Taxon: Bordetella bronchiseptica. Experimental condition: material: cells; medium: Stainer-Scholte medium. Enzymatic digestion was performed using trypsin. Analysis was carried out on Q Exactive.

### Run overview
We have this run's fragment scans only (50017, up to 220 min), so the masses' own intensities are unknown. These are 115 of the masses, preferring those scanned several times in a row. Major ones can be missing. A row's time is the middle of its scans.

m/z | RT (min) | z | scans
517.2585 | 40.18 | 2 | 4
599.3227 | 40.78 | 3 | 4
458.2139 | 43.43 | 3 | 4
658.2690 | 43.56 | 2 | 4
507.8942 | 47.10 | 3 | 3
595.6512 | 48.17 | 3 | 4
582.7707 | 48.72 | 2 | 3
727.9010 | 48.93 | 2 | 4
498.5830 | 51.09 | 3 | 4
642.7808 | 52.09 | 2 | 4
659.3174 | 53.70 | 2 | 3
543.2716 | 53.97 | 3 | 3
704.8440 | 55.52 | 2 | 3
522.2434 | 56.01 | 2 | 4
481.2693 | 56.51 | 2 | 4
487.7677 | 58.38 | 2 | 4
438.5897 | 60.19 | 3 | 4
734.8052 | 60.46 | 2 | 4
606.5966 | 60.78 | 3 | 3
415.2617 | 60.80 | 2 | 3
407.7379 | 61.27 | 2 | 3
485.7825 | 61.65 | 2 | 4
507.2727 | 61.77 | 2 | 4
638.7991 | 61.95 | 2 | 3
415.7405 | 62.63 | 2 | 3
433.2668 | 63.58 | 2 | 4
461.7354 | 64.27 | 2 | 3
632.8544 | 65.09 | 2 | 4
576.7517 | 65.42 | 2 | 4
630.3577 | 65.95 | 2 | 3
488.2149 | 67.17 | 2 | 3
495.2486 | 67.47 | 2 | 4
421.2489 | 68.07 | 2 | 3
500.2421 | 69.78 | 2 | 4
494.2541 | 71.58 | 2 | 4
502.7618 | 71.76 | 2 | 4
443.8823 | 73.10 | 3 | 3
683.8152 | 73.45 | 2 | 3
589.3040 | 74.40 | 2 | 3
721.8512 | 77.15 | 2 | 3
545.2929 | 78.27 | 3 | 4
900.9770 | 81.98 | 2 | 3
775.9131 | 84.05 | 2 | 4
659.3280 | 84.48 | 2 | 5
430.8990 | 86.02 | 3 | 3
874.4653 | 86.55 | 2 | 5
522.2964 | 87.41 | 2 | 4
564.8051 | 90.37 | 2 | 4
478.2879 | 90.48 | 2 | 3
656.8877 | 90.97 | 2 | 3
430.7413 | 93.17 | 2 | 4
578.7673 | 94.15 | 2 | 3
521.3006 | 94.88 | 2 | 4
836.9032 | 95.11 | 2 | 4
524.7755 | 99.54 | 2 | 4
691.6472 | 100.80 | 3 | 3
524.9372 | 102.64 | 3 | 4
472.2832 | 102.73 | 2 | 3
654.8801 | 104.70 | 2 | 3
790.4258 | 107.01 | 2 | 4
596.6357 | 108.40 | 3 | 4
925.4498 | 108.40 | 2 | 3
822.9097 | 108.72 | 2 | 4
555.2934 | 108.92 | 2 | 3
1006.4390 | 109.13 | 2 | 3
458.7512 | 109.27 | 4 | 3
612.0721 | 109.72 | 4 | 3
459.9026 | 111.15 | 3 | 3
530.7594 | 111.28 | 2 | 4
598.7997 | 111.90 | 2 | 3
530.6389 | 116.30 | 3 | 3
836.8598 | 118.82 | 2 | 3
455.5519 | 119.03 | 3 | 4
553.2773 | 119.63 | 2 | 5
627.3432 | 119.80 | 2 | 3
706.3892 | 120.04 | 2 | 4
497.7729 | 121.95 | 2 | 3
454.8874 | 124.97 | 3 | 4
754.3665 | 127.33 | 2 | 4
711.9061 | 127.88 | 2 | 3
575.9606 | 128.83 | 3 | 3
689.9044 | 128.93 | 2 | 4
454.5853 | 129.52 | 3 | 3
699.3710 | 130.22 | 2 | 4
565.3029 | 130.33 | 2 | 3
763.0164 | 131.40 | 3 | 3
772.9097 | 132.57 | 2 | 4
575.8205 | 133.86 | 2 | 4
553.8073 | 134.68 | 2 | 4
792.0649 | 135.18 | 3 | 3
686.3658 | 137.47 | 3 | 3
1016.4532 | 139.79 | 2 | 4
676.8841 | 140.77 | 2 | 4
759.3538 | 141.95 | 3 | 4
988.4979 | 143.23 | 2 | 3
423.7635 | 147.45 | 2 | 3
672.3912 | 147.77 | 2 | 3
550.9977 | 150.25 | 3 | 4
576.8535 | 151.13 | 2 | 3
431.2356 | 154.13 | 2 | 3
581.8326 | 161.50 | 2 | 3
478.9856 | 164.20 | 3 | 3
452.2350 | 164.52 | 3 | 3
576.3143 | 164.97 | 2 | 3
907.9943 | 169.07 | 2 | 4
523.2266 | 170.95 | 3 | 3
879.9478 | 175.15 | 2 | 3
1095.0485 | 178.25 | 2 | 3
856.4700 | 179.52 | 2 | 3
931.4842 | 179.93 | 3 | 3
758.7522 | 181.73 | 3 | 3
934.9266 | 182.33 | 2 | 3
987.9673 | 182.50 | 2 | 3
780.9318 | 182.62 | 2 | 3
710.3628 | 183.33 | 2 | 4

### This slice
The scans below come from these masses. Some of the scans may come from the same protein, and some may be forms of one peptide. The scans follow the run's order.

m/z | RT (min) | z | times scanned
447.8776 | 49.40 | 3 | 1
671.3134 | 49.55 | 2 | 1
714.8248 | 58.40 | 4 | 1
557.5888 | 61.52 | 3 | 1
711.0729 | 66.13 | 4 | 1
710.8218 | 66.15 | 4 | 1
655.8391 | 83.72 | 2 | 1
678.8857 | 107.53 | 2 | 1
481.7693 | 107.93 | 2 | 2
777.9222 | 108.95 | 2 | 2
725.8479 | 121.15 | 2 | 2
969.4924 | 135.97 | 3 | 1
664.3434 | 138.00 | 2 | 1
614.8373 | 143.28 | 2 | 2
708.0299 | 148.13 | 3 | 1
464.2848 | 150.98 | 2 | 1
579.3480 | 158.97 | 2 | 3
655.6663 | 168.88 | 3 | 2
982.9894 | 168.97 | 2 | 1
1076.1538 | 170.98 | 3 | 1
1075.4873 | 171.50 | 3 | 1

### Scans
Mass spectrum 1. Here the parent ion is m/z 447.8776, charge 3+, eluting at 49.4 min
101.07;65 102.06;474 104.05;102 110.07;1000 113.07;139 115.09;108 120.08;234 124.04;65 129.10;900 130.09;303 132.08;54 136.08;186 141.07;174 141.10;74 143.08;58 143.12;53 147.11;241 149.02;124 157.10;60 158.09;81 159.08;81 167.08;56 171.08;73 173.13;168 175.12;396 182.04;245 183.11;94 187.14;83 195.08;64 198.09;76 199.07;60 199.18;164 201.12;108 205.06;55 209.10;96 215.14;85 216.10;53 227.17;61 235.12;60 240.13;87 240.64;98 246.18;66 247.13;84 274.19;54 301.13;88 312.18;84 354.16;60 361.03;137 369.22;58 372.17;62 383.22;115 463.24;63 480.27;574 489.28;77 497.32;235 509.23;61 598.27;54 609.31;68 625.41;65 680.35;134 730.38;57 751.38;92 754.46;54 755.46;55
Peak labels: E immonium = 102.06, M immonium = 104.05, H immonium = 110.07, y1-17 = 158.09, y1 = 175.12, int. GGT-18 = 198.09, b2-64 = 199.07, int. GGT = 216.10, y4^2+ = 240.64, y2 = 312.18, y3 = 383.22, y4-17 = 463.24, y4 = 480.27, y5 = 609.31, y6 = 680.35, y7 = 751.38
Peptide: DM[Oxidation]GGTLAAEPAHR 0.99
From: Cys/Met metabolism PLP-dependent enzyme (L490_1772, A0ABR4RBZ9)

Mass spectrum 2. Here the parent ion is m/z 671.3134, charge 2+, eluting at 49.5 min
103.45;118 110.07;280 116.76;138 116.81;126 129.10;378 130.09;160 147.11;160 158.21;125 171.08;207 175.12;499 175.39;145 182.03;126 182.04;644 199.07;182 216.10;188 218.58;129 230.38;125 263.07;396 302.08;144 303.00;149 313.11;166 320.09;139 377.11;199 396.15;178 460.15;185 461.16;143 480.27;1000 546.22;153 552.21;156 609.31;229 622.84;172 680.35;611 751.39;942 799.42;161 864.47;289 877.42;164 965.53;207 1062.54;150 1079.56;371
The same neutral mass as scan 1, at another charge and at about the same time. Shared peaks include that scan's y1, y4, y5, y6 and y7.
Peak labels: H immonium = 110.07, y1 = 175.12, b2-64 = 199.07, int. GGT = 216.10, b2 = 263.07, b3-18 = 302.08, b4-64 = 313.11, b3 = 320.09, b4 = 377.11, b5-18 = 460.15, y4 = 480.27, y5 = 609.31, y6 = 680.35, y7 = 751.39, y8 = 864.47, y9 = 965.53, y11-17 = 1062.54, y11 = 1079.56
Peptide: DM[Oxidation]GGTLAAEPAHR 0.99
From: Cys/Met metabolism PLP-dependent enzyme (L490_1772, A0ABR4RBZ9)

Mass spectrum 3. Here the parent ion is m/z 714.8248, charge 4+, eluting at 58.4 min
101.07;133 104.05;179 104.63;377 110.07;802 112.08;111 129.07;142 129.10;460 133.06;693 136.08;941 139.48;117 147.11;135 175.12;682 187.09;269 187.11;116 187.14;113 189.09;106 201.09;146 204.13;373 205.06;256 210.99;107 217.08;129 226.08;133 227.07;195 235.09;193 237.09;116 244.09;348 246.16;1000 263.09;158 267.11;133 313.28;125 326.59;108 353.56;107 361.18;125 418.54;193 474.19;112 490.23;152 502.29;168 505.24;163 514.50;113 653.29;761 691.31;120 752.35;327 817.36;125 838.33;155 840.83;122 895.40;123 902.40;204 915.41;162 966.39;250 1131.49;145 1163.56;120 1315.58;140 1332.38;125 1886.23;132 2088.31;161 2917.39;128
Peak labels: Q immonium = 101.07, M immonium = 104.05, H immonium = 110.07, int. GA = 129.07, Y immonium = 136.08, y1 = 175.12, int. SE-28 = 189.09, int. AE = 201.09, int. SE = 217.08, b2-18 = 226.08, b2-17 = 227.07, b2 = 244.09, y2 = 246.16, int. EH = 267.11, y3 = 361.18, y4 = 490.23, y5 = 653.29, y6 = 752.35, b9 = 895.40, y7 = 915.41, y9 = 1131.49, y20^2+ = 1163.56, y11 = 1315.58
Peptide: DQSAEHGAVHKPM[Oxidation]HPSSEYVYEDAR 0.98
From: Cys/Met metabolism PLP-dependent enzyme (L490_1772, A0ABR4RBZ9)

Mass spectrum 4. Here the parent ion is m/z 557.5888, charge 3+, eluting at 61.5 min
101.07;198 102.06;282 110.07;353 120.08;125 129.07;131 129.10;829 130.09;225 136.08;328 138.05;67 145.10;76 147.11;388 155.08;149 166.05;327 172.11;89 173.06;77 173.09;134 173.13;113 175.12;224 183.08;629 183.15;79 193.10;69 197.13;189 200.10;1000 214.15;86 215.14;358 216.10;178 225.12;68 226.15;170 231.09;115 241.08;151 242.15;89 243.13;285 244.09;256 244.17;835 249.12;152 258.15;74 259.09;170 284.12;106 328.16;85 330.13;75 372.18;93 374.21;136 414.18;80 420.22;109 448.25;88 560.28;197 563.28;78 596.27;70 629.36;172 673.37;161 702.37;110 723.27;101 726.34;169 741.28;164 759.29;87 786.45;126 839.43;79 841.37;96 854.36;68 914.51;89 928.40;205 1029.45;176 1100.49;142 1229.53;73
Peak labels: none
Peptide: none found
Part of the spectrum fits: AQQLIADQAR/2 at m/z 557.30, with y1 = 175.12, b2 = 200.10, b3 = 328.16, y3 = 374.21, y5 = 560.28, y6 = 673.37, y7 = 786.45, y8 = 914.51

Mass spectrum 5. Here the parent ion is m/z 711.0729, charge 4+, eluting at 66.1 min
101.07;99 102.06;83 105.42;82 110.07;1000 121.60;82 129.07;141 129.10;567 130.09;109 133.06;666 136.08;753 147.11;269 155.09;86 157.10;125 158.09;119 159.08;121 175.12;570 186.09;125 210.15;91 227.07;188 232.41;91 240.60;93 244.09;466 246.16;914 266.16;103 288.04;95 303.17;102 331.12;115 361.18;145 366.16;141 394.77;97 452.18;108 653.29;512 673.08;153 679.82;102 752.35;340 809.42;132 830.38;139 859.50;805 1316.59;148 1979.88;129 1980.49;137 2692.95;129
Peak labels: Q immonium = 101.07, E immonium = 102.06, H immonium = 110.07, int. GA = 129.07, Y immonium = 136.08, y1-17 = 158.09, int. SA = 159.08, y1 = 175.12, b2-17 = 227.07, b2 = 244.09, y2 = 246.16, int. HK = 266.16, b3 = 331.12, y3 = 361.18, int. PMH = 366.16, y5 = 653.29, y6 = 752.35
Peptide: DQSAEHGAVHKPMHPSSEYVYEDAR isolated at M+1 0.90
From: Cys/Met metabolism PLP-dependent enzyme (L490_1772, A0ABR4RBZ9)

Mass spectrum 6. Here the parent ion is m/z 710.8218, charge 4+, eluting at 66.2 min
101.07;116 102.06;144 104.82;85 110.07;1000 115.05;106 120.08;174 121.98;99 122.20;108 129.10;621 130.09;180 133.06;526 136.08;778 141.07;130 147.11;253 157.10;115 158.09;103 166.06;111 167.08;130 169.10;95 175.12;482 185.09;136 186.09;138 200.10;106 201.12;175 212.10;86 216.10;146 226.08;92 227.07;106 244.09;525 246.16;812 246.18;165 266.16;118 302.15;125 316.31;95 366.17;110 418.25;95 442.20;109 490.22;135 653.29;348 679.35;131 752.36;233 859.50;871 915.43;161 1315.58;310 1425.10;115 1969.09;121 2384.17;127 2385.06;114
Relative to scan 3, this peptide measures about 16.01 Da lighter. The peaks in common include that scan's b2, y1, y2, y4, y5, y6, y7 and y11.
Peak labels: Q immonium = 101.07, E immonium = 102.06, H immonium = 110.07, Y immonium = 136.08, int. PS-28 = 157.10, y1-17 = 158.09, int. PS-18 = 167.08, y1 = 175.12, int. PS = 185.09, a2 = 216.10, b2-18 = 226.08, b2-17 = 227.07, b2 = 244.09, y2 = 246.16, int. HK = 266.16, y4 = 490.22, y5 = 653.29, y6 = 752.36, y7 = 915.43, y11 = 1315.58
Peptide: DQSAEHGAVHKPMHPSSEYVYEDAR 0.90
From: Cys/Met metabolism PLP-dependent enzyme (L490_1772, A0ABR4RBZ9)

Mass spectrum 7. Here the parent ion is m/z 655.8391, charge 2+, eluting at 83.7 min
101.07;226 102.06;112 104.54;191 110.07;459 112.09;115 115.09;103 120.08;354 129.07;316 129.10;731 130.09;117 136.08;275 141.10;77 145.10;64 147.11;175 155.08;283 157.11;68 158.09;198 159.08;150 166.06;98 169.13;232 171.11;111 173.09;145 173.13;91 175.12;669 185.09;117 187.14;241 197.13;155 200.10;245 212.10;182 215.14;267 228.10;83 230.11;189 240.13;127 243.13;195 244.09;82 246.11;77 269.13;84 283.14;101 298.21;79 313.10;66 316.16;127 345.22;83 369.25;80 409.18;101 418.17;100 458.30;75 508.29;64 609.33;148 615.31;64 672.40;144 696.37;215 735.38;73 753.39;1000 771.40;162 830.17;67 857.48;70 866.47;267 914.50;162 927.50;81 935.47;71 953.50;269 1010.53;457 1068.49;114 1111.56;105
Peak labels: a2 = 101.07, R-17 immonium = 112.09, b2 = 129.07, Y immonium = 136.08, int. AT-28 = 145.10, int. AT-18 = 155.08, y1-18 = 157.11, y1-17 = 158.09, int. TG = 159.08, int. IG = 171.11, int. AT = 173.09, y1 = 175.12, b3 = 200.10, int. GAT-18 = 212.10, int. TGS-18 = 228.10, int. GAT = 230.11, int. TGS = 246.11, b4-18 = 283.14, y3 = 345.22, y4 = 508.29, y5 = 609.33, b8 = 615.31, y6 = 696.37, y7-18 = 735.38, y7 = 753.39, y8 = 866.47, y9 = 953.50, y10 = 1010.53, y11 = 1111.56
Peptide: AGATGSIGSTYVAR 0.99
From: Tripartite tricarboxylate transporter family receptor (L490_4157, A0ABR4RJL1)

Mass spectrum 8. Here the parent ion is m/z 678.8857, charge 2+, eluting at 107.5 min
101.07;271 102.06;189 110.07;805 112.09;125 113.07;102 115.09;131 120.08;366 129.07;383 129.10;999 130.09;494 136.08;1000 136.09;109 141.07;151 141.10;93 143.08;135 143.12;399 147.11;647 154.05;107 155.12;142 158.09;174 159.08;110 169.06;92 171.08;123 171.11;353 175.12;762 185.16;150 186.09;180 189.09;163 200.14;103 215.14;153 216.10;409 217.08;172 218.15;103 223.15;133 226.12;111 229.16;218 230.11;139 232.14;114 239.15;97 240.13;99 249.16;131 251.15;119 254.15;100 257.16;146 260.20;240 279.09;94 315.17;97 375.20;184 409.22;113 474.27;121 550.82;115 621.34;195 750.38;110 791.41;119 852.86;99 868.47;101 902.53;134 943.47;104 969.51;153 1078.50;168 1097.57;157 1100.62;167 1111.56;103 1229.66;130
Peak labels: Q immonium = 101.07, y1-18 = 129.10, y1-17 = 130.09, y1 = 147.11, b3-18 = 239.15, b3-17 = 240.13, b3 = 257.16, y2 = 260.20, y10^2+ = 550.82, b9 = 868.47, y8 = 902.53, b10 = 969.51, b11 = 1097.57, y10 = 1100.62
Peptide: KGAPTGWGLTQIK 0.99
From: Cys/Met metabolism PLP-dependent enzyme (L490_1772, A0ABR4RBZ9)
Apparently also in the isolation window: SEGGMM[Oxidation]EFVAER/2 at m/z 679.79, with y1 = 175.12, b2 = 217.08, y3 = 375.20, y4 = 474.27, y5 = 621.34, y6 = 750.38

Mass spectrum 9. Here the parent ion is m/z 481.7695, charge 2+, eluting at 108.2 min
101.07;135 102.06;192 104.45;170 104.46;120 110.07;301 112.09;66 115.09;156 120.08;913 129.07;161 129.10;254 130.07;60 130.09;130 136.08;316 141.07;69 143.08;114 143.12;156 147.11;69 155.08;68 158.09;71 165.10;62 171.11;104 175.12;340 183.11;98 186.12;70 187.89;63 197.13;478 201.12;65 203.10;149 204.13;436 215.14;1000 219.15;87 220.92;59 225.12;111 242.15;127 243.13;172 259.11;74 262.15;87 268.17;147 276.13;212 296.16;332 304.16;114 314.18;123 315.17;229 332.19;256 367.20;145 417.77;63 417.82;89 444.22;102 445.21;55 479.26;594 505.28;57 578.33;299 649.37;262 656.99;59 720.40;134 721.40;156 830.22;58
Peak labels: Q immonium = 101.07, a1 = 102.06, int. AA-28 = 115.09, F immonium = 120.08, y1-18 = 129.10, y1-17 = 130.09, int. AA = 143.08, int. AV-28 = 143.12, y1 = 147.11, int. AV = 171.11, y2-18 = 186.12, y2 = 204.13, a2 = 215.14, b2-18 = 225.12, int. AAV = 242.15, b2 = 243.13, int. FQ = 276.13, b3-18 = 296.16, y3-18 = 314.18, y3-17 = 315.17, y3 = 332.19, b4-18 = 367.20, y4 = 479.26, y5 = 578.33, y6 = 649.37, y7 = 720.40
Peptide: ELAAVFQGK 0.99
From: Cys/Met metabolism PLP-dependent enzyme (L490_1772, A0ABR4RBZ9)

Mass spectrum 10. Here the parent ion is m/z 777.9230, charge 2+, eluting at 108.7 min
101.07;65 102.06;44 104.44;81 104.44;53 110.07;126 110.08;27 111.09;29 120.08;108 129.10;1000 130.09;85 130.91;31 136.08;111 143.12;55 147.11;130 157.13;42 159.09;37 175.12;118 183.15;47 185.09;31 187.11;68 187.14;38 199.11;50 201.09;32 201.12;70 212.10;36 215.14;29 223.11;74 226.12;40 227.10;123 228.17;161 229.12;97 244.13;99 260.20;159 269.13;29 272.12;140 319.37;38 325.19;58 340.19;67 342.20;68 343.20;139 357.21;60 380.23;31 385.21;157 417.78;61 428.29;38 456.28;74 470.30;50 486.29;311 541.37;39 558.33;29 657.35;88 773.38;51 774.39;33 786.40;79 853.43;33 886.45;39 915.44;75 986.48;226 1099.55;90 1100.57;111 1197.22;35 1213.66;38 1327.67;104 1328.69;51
Peak labels: E immonium = 102.06, y1-18 = 129.10, y1-17 = 130.09, y1 = 147.11, b2 = 228.17, y2 = 260.20, int. GNP = 269.13, b3-18 = 325.19, int. PEL = 340.19, int. DLL = 342.20, b3 = 343.20, int. KDL = 357.21, a4 = 428.29, b4 = 456.28, int. KDLL = 470.30, y4 = 486.29, y6 = 657.35, y7 = 786.40, y8 = 915.44, y9 = 986.48, y10 = 1099.55, y10 iso1 = 1100.57, y12 = 1327.67
Peptide: VKDLLAEEGNPELK 0.99
From: Putative iron-sulfur cluster insertion protein ErpA (erpA, Q7WFC7)

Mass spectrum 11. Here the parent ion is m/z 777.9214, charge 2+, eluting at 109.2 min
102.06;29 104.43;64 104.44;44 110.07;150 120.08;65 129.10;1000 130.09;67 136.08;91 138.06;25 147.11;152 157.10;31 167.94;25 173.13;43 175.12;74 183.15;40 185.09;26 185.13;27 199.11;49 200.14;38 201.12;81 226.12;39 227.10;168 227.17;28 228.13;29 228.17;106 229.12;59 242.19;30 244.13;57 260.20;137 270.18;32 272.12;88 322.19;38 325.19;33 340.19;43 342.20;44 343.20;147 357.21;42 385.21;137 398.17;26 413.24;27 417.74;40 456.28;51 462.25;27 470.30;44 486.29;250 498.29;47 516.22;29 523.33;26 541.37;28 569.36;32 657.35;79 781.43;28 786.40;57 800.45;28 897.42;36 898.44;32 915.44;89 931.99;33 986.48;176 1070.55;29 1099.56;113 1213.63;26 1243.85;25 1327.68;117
The same precursor as scan 10. The peaks in common include scan 10's y2, y4, y6, y7, y8, y9, y10 and y12.
Peak labels: E immonium = 102.06, y1-18 = 129.10, y1-17 = 130.09, y1 = 147.11, b2 = 228.17, y2-18 = 242.19, y2 = 260.20, b3-18 = 325.19, int. PEL = 340.19, int. DLL = 342.20, b3 = 343.20, int. KDL = 357.21, int. EGNP = 398.17, int. DLLA = 413.24, b4 = 456.28, int. KDLL = 470.30, y4 = 486.29, a5 = 541.37, b5 = 569.36, y6 = 657.35, y7 = 786.40, y8-18 = 897.42, y8 = 915.44, y9 = 986.48, y10 = 1099.56, y12 = 1327.68
Peptide: VKDLLAEEGNPELK 0.99
From: Putative iron-sulfur cluster insertion protein ErpA (erpA, Q7WFC7)

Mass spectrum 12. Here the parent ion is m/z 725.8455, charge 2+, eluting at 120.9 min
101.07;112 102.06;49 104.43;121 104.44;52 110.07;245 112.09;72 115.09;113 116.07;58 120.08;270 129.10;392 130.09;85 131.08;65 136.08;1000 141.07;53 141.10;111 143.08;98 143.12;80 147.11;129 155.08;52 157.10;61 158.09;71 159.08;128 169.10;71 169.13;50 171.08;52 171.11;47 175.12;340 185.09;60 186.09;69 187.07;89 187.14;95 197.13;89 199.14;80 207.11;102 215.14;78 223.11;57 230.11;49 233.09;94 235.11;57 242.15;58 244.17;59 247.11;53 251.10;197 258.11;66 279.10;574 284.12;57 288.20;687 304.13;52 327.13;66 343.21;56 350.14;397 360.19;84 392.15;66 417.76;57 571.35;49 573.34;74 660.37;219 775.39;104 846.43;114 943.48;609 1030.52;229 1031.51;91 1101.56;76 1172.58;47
Peak labels: R-17 immonium = 112.09, int. AA-28 = 115.09, int. AS-28 = 131.08, Y immonium = 136.08, int. AS-18 = 141.07, int. PA-28 = 141.10, int. AA = 143.08, int. AV-28 = 143.12, int. SP-28 = 157.10, y1-17 = 158.09, int. AS = 159.08, int. PA = 169.10, int. AV = 171.11, y1 = 175.12, int. SP = 185.09, int. DA = 187.07, int. AAS = 230.11, a2 = 251.10, int. DAA = 258.11, b2 = 279.10, int. PAD = 284.12, y2 = 288.20, b3 = 350.14, y5 = 573.34, y6 = 660.37, y7 = 775.39, y8 = 846.43, y9 = 943.48, y10 = 1030.52, y11 = 1101.56, y12 = 1172.58
Peptide: YDAASPADSAVDLR 0.99
From: Exported protein (BB4123, A0A0H3LRT9)

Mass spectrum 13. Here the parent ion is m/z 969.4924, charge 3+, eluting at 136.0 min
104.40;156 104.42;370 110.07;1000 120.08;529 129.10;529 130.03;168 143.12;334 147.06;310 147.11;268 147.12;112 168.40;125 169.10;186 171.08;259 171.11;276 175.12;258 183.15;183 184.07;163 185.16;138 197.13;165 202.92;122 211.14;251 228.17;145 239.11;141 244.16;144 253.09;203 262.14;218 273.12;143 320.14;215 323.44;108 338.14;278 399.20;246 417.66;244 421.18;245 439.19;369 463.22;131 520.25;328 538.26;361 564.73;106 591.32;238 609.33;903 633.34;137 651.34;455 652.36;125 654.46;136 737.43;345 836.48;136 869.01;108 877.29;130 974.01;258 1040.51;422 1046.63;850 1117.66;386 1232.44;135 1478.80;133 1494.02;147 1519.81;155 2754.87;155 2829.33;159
Peak labels: none
Peptide: no peptide assigned

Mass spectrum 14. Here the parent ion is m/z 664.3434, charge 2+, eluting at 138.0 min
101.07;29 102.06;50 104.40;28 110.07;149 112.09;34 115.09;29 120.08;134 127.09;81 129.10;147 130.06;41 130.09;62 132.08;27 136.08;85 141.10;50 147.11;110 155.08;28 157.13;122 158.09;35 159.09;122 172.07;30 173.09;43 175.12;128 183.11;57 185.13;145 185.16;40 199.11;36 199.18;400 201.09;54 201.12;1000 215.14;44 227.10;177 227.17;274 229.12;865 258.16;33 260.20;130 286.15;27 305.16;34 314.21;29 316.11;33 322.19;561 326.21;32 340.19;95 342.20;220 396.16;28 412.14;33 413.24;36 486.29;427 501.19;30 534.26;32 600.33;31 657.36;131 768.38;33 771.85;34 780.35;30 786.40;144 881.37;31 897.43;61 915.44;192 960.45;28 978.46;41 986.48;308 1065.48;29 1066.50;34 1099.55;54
Relative to scan 11, the neutral mass is about 227.16 Da lighter. Shared peaks include scan 11's y1, y2, y4, y6, y7, y8, y9 and y10. Shifted by that mass: scan 11's b5 to 342.20 (b3 here).
Peak labels: E immonium = 102.06, y1-18 = 129.10, y1-17 = 130.09, y1 = 147.11, int. LA-28 = 157.13, int. GN = 172.07, int. AE-28 = 173.09, int. LA = 185.13, int. PE-28 = 199.11, int. LL-28 = 199.18, int. AE = 201.09, a2 = 201.12, int. PE = 227.10, int. LL = 227.17, b2 = 229.12, y2 = 260.20, a3 = 314.21, int. EEG = 316.11, int. PEL = 340.19, b3 = 342.20, b4 = 413.24, y4 = 486.29, y5 = 600.33, y6 = 657.36, y7-18 = 768.38, y7 = 786.40, y8-18 = 897.43, y8 = 915.44, y9 = 986.48, y10 = 1099.55
Peptide: DLLAEEGNPELK 0.99
From: Putative iron-sulfur cluster insertion protein ErpA (erpA, Q7WFC7)

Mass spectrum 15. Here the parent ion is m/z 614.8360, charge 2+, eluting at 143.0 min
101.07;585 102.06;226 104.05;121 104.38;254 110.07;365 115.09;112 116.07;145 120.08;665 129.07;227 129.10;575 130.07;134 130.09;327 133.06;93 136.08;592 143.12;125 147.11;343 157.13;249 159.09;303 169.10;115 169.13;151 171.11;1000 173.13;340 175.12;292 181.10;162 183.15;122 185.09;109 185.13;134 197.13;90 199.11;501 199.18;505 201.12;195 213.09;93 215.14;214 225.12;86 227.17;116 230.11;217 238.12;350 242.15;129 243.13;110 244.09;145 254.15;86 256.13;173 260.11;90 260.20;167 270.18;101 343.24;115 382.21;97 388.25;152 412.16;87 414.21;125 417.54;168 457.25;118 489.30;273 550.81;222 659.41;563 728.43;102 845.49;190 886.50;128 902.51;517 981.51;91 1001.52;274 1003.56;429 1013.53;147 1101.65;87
Relative to scan 8, the neutral mass is about 128.10 Da lighter. The peaks in common include scan 8's y1, y2, y8 and y10^2+.
Peak labels: a2 = 101.07, b2 = 129.07, y1-18 = 129.10, y1-17 = 130.09, y1 = 147.11, W immonium = 159.09, int. PTG-18 = 238.12, int. PTG = 256.13, y2 = 260.20, y3 = 388.25, int. GWGL = 414.21, y4 = 489.30, y10^2+ = 550.81, y6 = 659.41, y7 = 845.49, y8 = 902.51, y9 = 1003.56
Peptide: GAPTGWGLTQIK 0.99
From: Cys/Met metabolism PLP-dependent enzyme (L490_1772, A0ABR4RBZ9)

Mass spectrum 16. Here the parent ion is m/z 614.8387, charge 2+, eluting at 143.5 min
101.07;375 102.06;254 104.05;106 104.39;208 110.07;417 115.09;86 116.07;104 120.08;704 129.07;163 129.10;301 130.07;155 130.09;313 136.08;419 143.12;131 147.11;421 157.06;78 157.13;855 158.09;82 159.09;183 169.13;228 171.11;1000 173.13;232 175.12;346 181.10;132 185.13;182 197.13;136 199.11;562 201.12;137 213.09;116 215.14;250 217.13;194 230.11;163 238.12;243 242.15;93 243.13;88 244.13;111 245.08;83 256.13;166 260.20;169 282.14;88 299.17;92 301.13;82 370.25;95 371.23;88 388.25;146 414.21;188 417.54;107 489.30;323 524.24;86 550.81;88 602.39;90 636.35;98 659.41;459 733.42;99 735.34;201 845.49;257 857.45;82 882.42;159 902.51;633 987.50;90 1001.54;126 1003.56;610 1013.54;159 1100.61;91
Same precursor as scan 15. Recurring here: scan 15's y2, y3, y4, y6, y7, y8, y9 and y10^2+.
Peak labels: a2 = 101.07, b2 = 129.07, y1-18 = 129.10, y1-17 = 130.09, y1 = 147.11, W immonium = 159.09, int. PTG-18 = 238.12, int. PTG = 256.13, y2 = 260.20, int. GWG = 301.13, y3-18 = 370.25, y3-17 = 371.23, y3 = 388.25, int. GWGL = 414.21, y4 = 489.30, y10^2+ = 550.81, y5 = 602.39, y6 = 659.41, y7 = 845.49, y8 = 902.51, y9 = 1003.56, y10 = 1100.61
Peptide: GAPTGWGLTQIK 0.99
From: Cys/Met metabolism PLP-dependent enzyme (L490_1772, A0ABR4RBZ9)

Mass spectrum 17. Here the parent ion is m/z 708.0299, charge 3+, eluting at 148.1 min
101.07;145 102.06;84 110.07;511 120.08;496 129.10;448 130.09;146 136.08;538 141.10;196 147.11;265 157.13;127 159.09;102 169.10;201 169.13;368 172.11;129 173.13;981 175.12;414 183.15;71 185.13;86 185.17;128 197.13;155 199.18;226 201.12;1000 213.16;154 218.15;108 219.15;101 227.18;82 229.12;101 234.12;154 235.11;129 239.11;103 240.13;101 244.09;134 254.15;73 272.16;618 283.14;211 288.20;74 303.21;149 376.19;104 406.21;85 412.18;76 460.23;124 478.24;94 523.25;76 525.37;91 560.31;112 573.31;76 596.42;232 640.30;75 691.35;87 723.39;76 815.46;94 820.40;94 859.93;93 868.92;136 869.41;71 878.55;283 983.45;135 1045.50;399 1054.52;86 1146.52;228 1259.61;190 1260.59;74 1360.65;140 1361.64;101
Peak labels: E immonium = 102.06, H immonium = 110.07, Y immonium = 136.08, int. PA-28 = 141.10, int. LA-28 = 157.13, int. PA = 169.10, a2 = 173.13, y1 = 175.12, int. LA = 185.13, b2 = 201.12, int. HT = 239.11, int. PAA = 240.13, b3-18 = 254.15, b3 = 272.16, y2 = 303.21, int. PAAHT = 478.24, y5 = 560.31, y6 = 691.35, y7 = 820.40, y15^2+ = 868.92, y8 = 983.45, y9 = 1146.52, y10 = 1259.61, y11 = 1360.65
Peptide: SLALPAAHTIYYEMGAEKR isolated at M+1 0.99
From: Cys/Met metabolism PLP-dependent enzyme (L490_1772, A0ABR4RBZ9)

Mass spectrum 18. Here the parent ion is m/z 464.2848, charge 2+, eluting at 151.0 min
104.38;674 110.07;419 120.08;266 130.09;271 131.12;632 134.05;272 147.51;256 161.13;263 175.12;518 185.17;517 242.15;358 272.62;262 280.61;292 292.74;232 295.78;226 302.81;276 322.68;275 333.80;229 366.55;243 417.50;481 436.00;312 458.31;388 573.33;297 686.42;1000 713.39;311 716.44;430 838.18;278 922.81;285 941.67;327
Peak labels: y1 = 175.12, b2 = 242.15, y4 = 458.31, y5 = 573.33, y6 = 686.42
Peptide: LQIDGILR 0.85
From: Exported protein (BB4123, A0A0H3LRT9)

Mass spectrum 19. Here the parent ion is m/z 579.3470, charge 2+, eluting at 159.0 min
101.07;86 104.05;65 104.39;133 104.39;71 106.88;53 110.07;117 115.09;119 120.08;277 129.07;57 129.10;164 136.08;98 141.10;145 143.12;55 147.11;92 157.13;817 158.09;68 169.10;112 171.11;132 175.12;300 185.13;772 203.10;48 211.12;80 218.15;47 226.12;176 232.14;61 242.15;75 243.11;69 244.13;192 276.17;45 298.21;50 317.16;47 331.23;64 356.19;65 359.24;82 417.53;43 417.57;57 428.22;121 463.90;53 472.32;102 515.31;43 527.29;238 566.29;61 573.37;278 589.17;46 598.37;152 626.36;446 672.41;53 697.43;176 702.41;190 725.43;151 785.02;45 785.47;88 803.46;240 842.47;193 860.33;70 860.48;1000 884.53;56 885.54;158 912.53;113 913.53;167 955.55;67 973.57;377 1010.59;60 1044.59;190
Peak labels: int. IG-28 = 143.12, a2 = 157.13, y1-17 = 158.09, int. IG = 171.11, y1 = 175.12, b2 = 185.13, int. AIG = 242.15, b3 = 298.21, y3 = 359.24, y4 = 472.32, y5 = 573.37, y6 = 702.41, y7 = 803.46, y8-18 = 842.47, y8 = 860.48, y9-18 = 955.55, y9 = 973.57
Peptide: IAIGTETLALR 0.99
From: Cys/Met metabolism PLP-dependent enzyme (L490_1772, A0ABR4RBZ9)
Apparently also in the isolation window: ARAEVVVPQLNQVLAK/3 at m/z 579.01, with y1 = 147.11, y2 = 218.15, y3 = 331.23, b4 = 428.22, b5 = 527.29, b6 = 626.36, y6 = 672.41, b7 = 725.43, y9 = 1010.59

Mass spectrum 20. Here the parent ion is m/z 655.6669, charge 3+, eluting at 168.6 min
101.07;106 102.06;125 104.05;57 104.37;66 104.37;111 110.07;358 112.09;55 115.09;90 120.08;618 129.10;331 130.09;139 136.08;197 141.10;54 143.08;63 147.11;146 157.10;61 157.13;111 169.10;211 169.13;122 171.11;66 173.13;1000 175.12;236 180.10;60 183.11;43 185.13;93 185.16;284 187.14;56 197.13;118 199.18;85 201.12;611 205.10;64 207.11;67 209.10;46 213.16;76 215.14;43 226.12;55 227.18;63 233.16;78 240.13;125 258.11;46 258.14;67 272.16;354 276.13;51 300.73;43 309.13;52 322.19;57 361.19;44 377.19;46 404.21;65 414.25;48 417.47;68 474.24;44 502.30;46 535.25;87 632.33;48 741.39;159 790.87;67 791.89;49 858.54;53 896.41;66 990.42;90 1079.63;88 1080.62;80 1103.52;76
Peak labels: E immonium = 102.06, M immonium = 104.05, H immonium = 110.07, int. AA-28 = 115.09, y1-18 = 129.10, y1-17 = 130.09, Y immonium = 136.08, int. PA-28 = 141.10, int. AA = 143.08, y1 = 147.11, int. LA-28 = 157.13, int. PA = 169.10, a2 = 173.13, b2-18 = 183.11, int. LA = 185.13, int. TI-28 = 187.14, int. TI-18 = 197.13, b2 = 201.12, int. AH = 209.10, int. TI = 215.14, int. PAA = 240.13, int. GAE = 258.11, y2-18 = 258.14, b3 = 272.16, int. PAAH = 377.19, y4 = 404.21, y5 = 535.25, y14^2+ = 790.87, y8 = 990.42, y9 = 1103.52
Peptide: SLALPAAHTIYYEMGAEK 0.90
From: Cys/Met metabolism PLP-dependent enzyme (L490_1772, A0ABR4RBZ9)

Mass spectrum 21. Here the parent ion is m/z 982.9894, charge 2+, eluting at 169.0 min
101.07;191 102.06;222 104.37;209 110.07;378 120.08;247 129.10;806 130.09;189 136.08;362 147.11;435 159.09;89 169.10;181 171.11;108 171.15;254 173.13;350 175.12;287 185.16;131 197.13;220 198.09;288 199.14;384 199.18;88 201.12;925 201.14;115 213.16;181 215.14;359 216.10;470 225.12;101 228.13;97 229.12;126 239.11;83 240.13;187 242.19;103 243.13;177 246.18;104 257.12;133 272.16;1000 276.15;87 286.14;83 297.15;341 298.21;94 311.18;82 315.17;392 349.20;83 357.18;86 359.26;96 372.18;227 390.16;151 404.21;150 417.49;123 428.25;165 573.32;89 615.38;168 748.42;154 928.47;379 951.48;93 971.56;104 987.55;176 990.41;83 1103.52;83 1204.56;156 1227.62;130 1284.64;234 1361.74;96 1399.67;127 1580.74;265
The same neutral mass as scan 20, in a different charge state and at about the same time. Recurring here: scan 20's b2, b3, y1 and y4.
Peak labels: E immonium = 102.06, H immonium = 110.07, y1-18 = 129.10, y1-17 = 130.09, Y immonium = 136.08, y1 = 147.11, a2 = 173.13, b2 = 201.12, int. PAA = 240.13, b3 = 272.16, y2 = 276.15, int. LAL = 298.21, y4 = 404.21, y10 = 1204.56, y14 = 1580.74
Peptide: SLALPAAHTIYYEMGAEK 0.99
From: Cys/Met metabolism PLP-dependent enzyme (L490_1772, A0ABR4RBZ9)

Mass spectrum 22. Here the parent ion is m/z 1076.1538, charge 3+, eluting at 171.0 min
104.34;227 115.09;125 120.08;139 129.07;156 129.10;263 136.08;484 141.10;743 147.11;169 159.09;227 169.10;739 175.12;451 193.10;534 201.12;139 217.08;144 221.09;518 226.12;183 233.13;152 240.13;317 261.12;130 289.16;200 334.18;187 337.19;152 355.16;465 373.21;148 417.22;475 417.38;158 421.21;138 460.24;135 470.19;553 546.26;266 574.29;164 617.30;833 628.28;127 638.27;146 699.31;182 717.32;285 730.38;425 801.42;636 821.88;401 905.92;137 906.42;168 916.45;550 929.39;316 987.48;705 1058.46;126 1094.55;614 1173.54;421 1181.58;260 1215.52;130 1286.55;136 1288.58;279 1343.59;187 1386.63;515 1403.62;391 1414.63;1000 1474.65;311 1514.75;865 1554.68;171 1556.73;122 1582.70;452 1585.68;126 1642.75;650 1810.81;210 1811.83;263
Peak labels: int. GA = 129.07, int. AP-28 = 141.10, W immonium = 159.09, int. AP = 169.10, y1 = 175.12, b2 = 217.08, int. GAP = 226.12, int. APA = 240.13, y2 = 289.16, int. APAP = 337.19, int. PAAD = 355.16, y3 = 417.22, int. PAADD = 470.19, y4 = 546.26, y5 = 617.30, b6-18 = 699.31, b6 = 717.32, y6 = 730.38, y7 = 801.42, y15^2+ = 821.88, y17^2+ = 905.92, y17^2+ iso1 = 906.42, y8 = 916.45, b8 = 929.39, y9 = 987.48, y10 = 1173.54, b11 = 1215.52, b12 = 1286.55, y11 = 1288.58, b13 = 1343.59, a14 = 1386.63, y12 = 1403.62, b14 = 1414.63, y13 = 1474.65, b16 = 1582.70, y15 = 1642.75, y17 = 1810.81
Peptide: TDTNERPDQTGAGAPAPAADDWADALAEQNR isolated at M+2 0.99
From: Flagellar motor switch protein FliN (fliN, A0ABR4R939)

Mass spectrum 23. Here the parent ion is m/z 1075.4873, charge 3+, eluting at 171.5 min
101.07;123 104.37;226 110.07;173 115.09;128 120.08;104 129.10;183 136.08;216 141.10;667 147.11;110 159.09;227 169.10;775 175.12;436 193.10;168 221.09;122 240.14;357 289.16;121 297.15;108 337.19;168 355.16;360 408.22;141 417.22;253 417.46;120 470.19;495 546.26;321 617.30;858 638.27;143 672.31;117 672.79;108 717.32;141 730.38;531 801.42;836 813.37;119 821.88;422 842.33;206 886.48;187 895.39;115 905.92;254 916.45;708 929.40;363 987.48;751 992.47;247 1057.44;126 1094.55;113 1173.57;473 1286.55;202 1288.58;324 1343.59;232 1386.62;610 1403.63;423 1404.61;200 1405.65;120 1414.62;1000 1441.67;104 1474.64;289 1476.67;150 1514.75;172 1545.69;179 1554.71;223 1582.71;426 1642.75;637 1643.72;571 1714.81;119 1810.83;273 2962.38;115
Peak labels: Q immonium = 101.07, int. AP-28 = 141.10, W immonium = 159.09, int. AP = 169.10, y1 = 175.12, int. APA = 240.14, y2 = 289.16, int. AGAP = 297.15, int. APAP = 337.19, int. PAAD = 355.16, int. PAPAA = 408.22, y3 = 417.22, int. PAADD = 470.19, y4 = 546.26, y5 = 617.30, b6 = 717.32, y6 = 730.38, y7 = 801.42, y15-17^2+ = 813.37, y15^2+ = 821.88, y17^2+ = 905.92, y8 = 916.45, b8 = 929.40, y9 = 987.48, b9 = 1057.44, y10 = 1173.57, b12 = 1286.55, y11 = 1288.58, b13 = 1343.59, a14 = 1386.62, y12 = 1403.63, b28^2+ = 1404.61, b14 = 1414.62, y13 = 1474.64, y14 = 1545.69, a16 = 1554.71, b16 = 1582.71, y15 = 1642.75, y17 = 1810.83
Peptide: TDTNERPDQTGAGAPAPAADDWADALAEQNR 0.99
From: Flagellar motor switch protein FliN (fliN, A0ABR4R939)

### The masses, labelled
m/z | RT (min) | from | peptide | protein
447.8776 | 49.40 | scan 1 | DM[Oxidation]GGTLAAEPAHR | Cys/Met metabolism PLP-dependent enzyme (A0ABR4RBZ9)
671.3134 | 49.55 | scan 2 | DM[Oxidation]GGTLAAEPAHR | Cys/Met metabolism PLP-dependent enzyme (A0ABR4RBZ9)
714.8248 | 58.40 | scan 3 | DQSAEHGAVHKPM[Oxidation]HPSSEYVYEDAR | Cys/Met metabolism PLP-dependent enzyme (A0ABR4RBZ9)
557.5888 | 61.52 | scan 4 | unassigned | -
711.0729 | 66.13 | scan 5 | DQSAEHGAVHKPMHPSSEYVYEDAR isolated at M+1 | Cys/Met metabolism PLP-dependent enzyme (A0ABR4RBZ9)
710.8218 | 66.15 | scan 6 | DQSAEHGAVHKPMHPSSEYVYEDAR | Cys/Met metabolism PLP-dependent enzyme (A0ABR4RBZ9)
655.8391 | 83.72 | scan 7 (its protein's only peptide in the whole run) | AGATGSIGSTYVAR | Tripartite tricarboxylate transporter family receptor (A0ABR4RJL1) (rests on one peptide)
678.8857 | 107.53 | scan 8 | KGAPTGWGLTQIK | Cys/Met metabolism PLP-dependent enzyme (A0ABR4RBZ9)
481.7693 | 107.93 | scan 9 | ELAAVFQGK | Cys/Met metabolism PLP-dependent enzyme (A0ABR4RBZ9)
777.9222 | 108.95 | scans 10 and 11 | VKDLLAEEGNPELK | erpA
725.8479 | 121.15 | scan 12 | YDAASPADSAVDLR | Exported protein (A0A0H3LRT9)
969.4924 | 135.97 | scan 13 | unassigned | -
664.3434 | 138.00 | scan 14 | DLLAEEGNPELK | erpA
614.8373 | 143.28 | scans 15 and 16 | GAPTGWGLTQIK | Cys/Met metabolism PLP-dependent enzyme (A0ABR4RBZ9)
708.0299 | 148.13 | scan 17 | SLALPAAHTIYYEMGAEKR isolated at M+1 | Cys/Met metabolism PLP-dependent enzyme (A0ABR4RBZ9)
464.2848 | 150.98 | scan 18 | LQIDGILR | Exported protein (A0A0H3LRT9)
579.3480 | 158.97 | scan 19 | IAIGTETLALR | Cys/Met metabolism PLP-dependent enzyme (A0ABR4RBZ9)
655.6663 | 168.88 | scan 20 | SLALPAAHTIYYEMGAEK | Cys/Met metabolism PLP-dependent enzyme (A0ABR4RBZ9)
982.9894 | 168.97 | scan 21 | SLALPAAHTIYYEMGAEK | Cys/Met metabolism PLP-dependent enzyme (A0ABR4RBZ9)
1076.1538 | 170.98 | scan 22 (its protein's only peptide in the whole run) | TDTNERPDQTGAGAPAPAADDWADALAEQNR isolated at M+2 | fliN (rests on one peptide)
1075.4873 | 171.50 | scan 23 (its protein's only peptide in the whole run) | TDTNERPDQTGAGAPAPAADDWADALAEQNR | fliN (rests on one peptide)

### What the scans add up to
- Scans 1, 2, 3, 5, 6, 8, 9, 15, 16, 17, 19, 20 and 21: 8 peptides of Cys/Met metabolism PLP-dependent enzyme (L490_1772, A0ABR4RBZ9). These scans cover residues 16-49, 238-250, 256-279 and 360-378 of its 414 residues.
- Scans 10, 11 and 14: 2 peptides of Putative iron-sulfur cluster insertion protein ErpA (erpA, Q7WFC7). These scans cover residues 28-41 of its 123 residues.
- Scans 12 and 18: 2 peptides of Exported protein (BB4123, A0A0H3LRT9). These scans cover residues 62-75 and 121-128 of its 196 residues.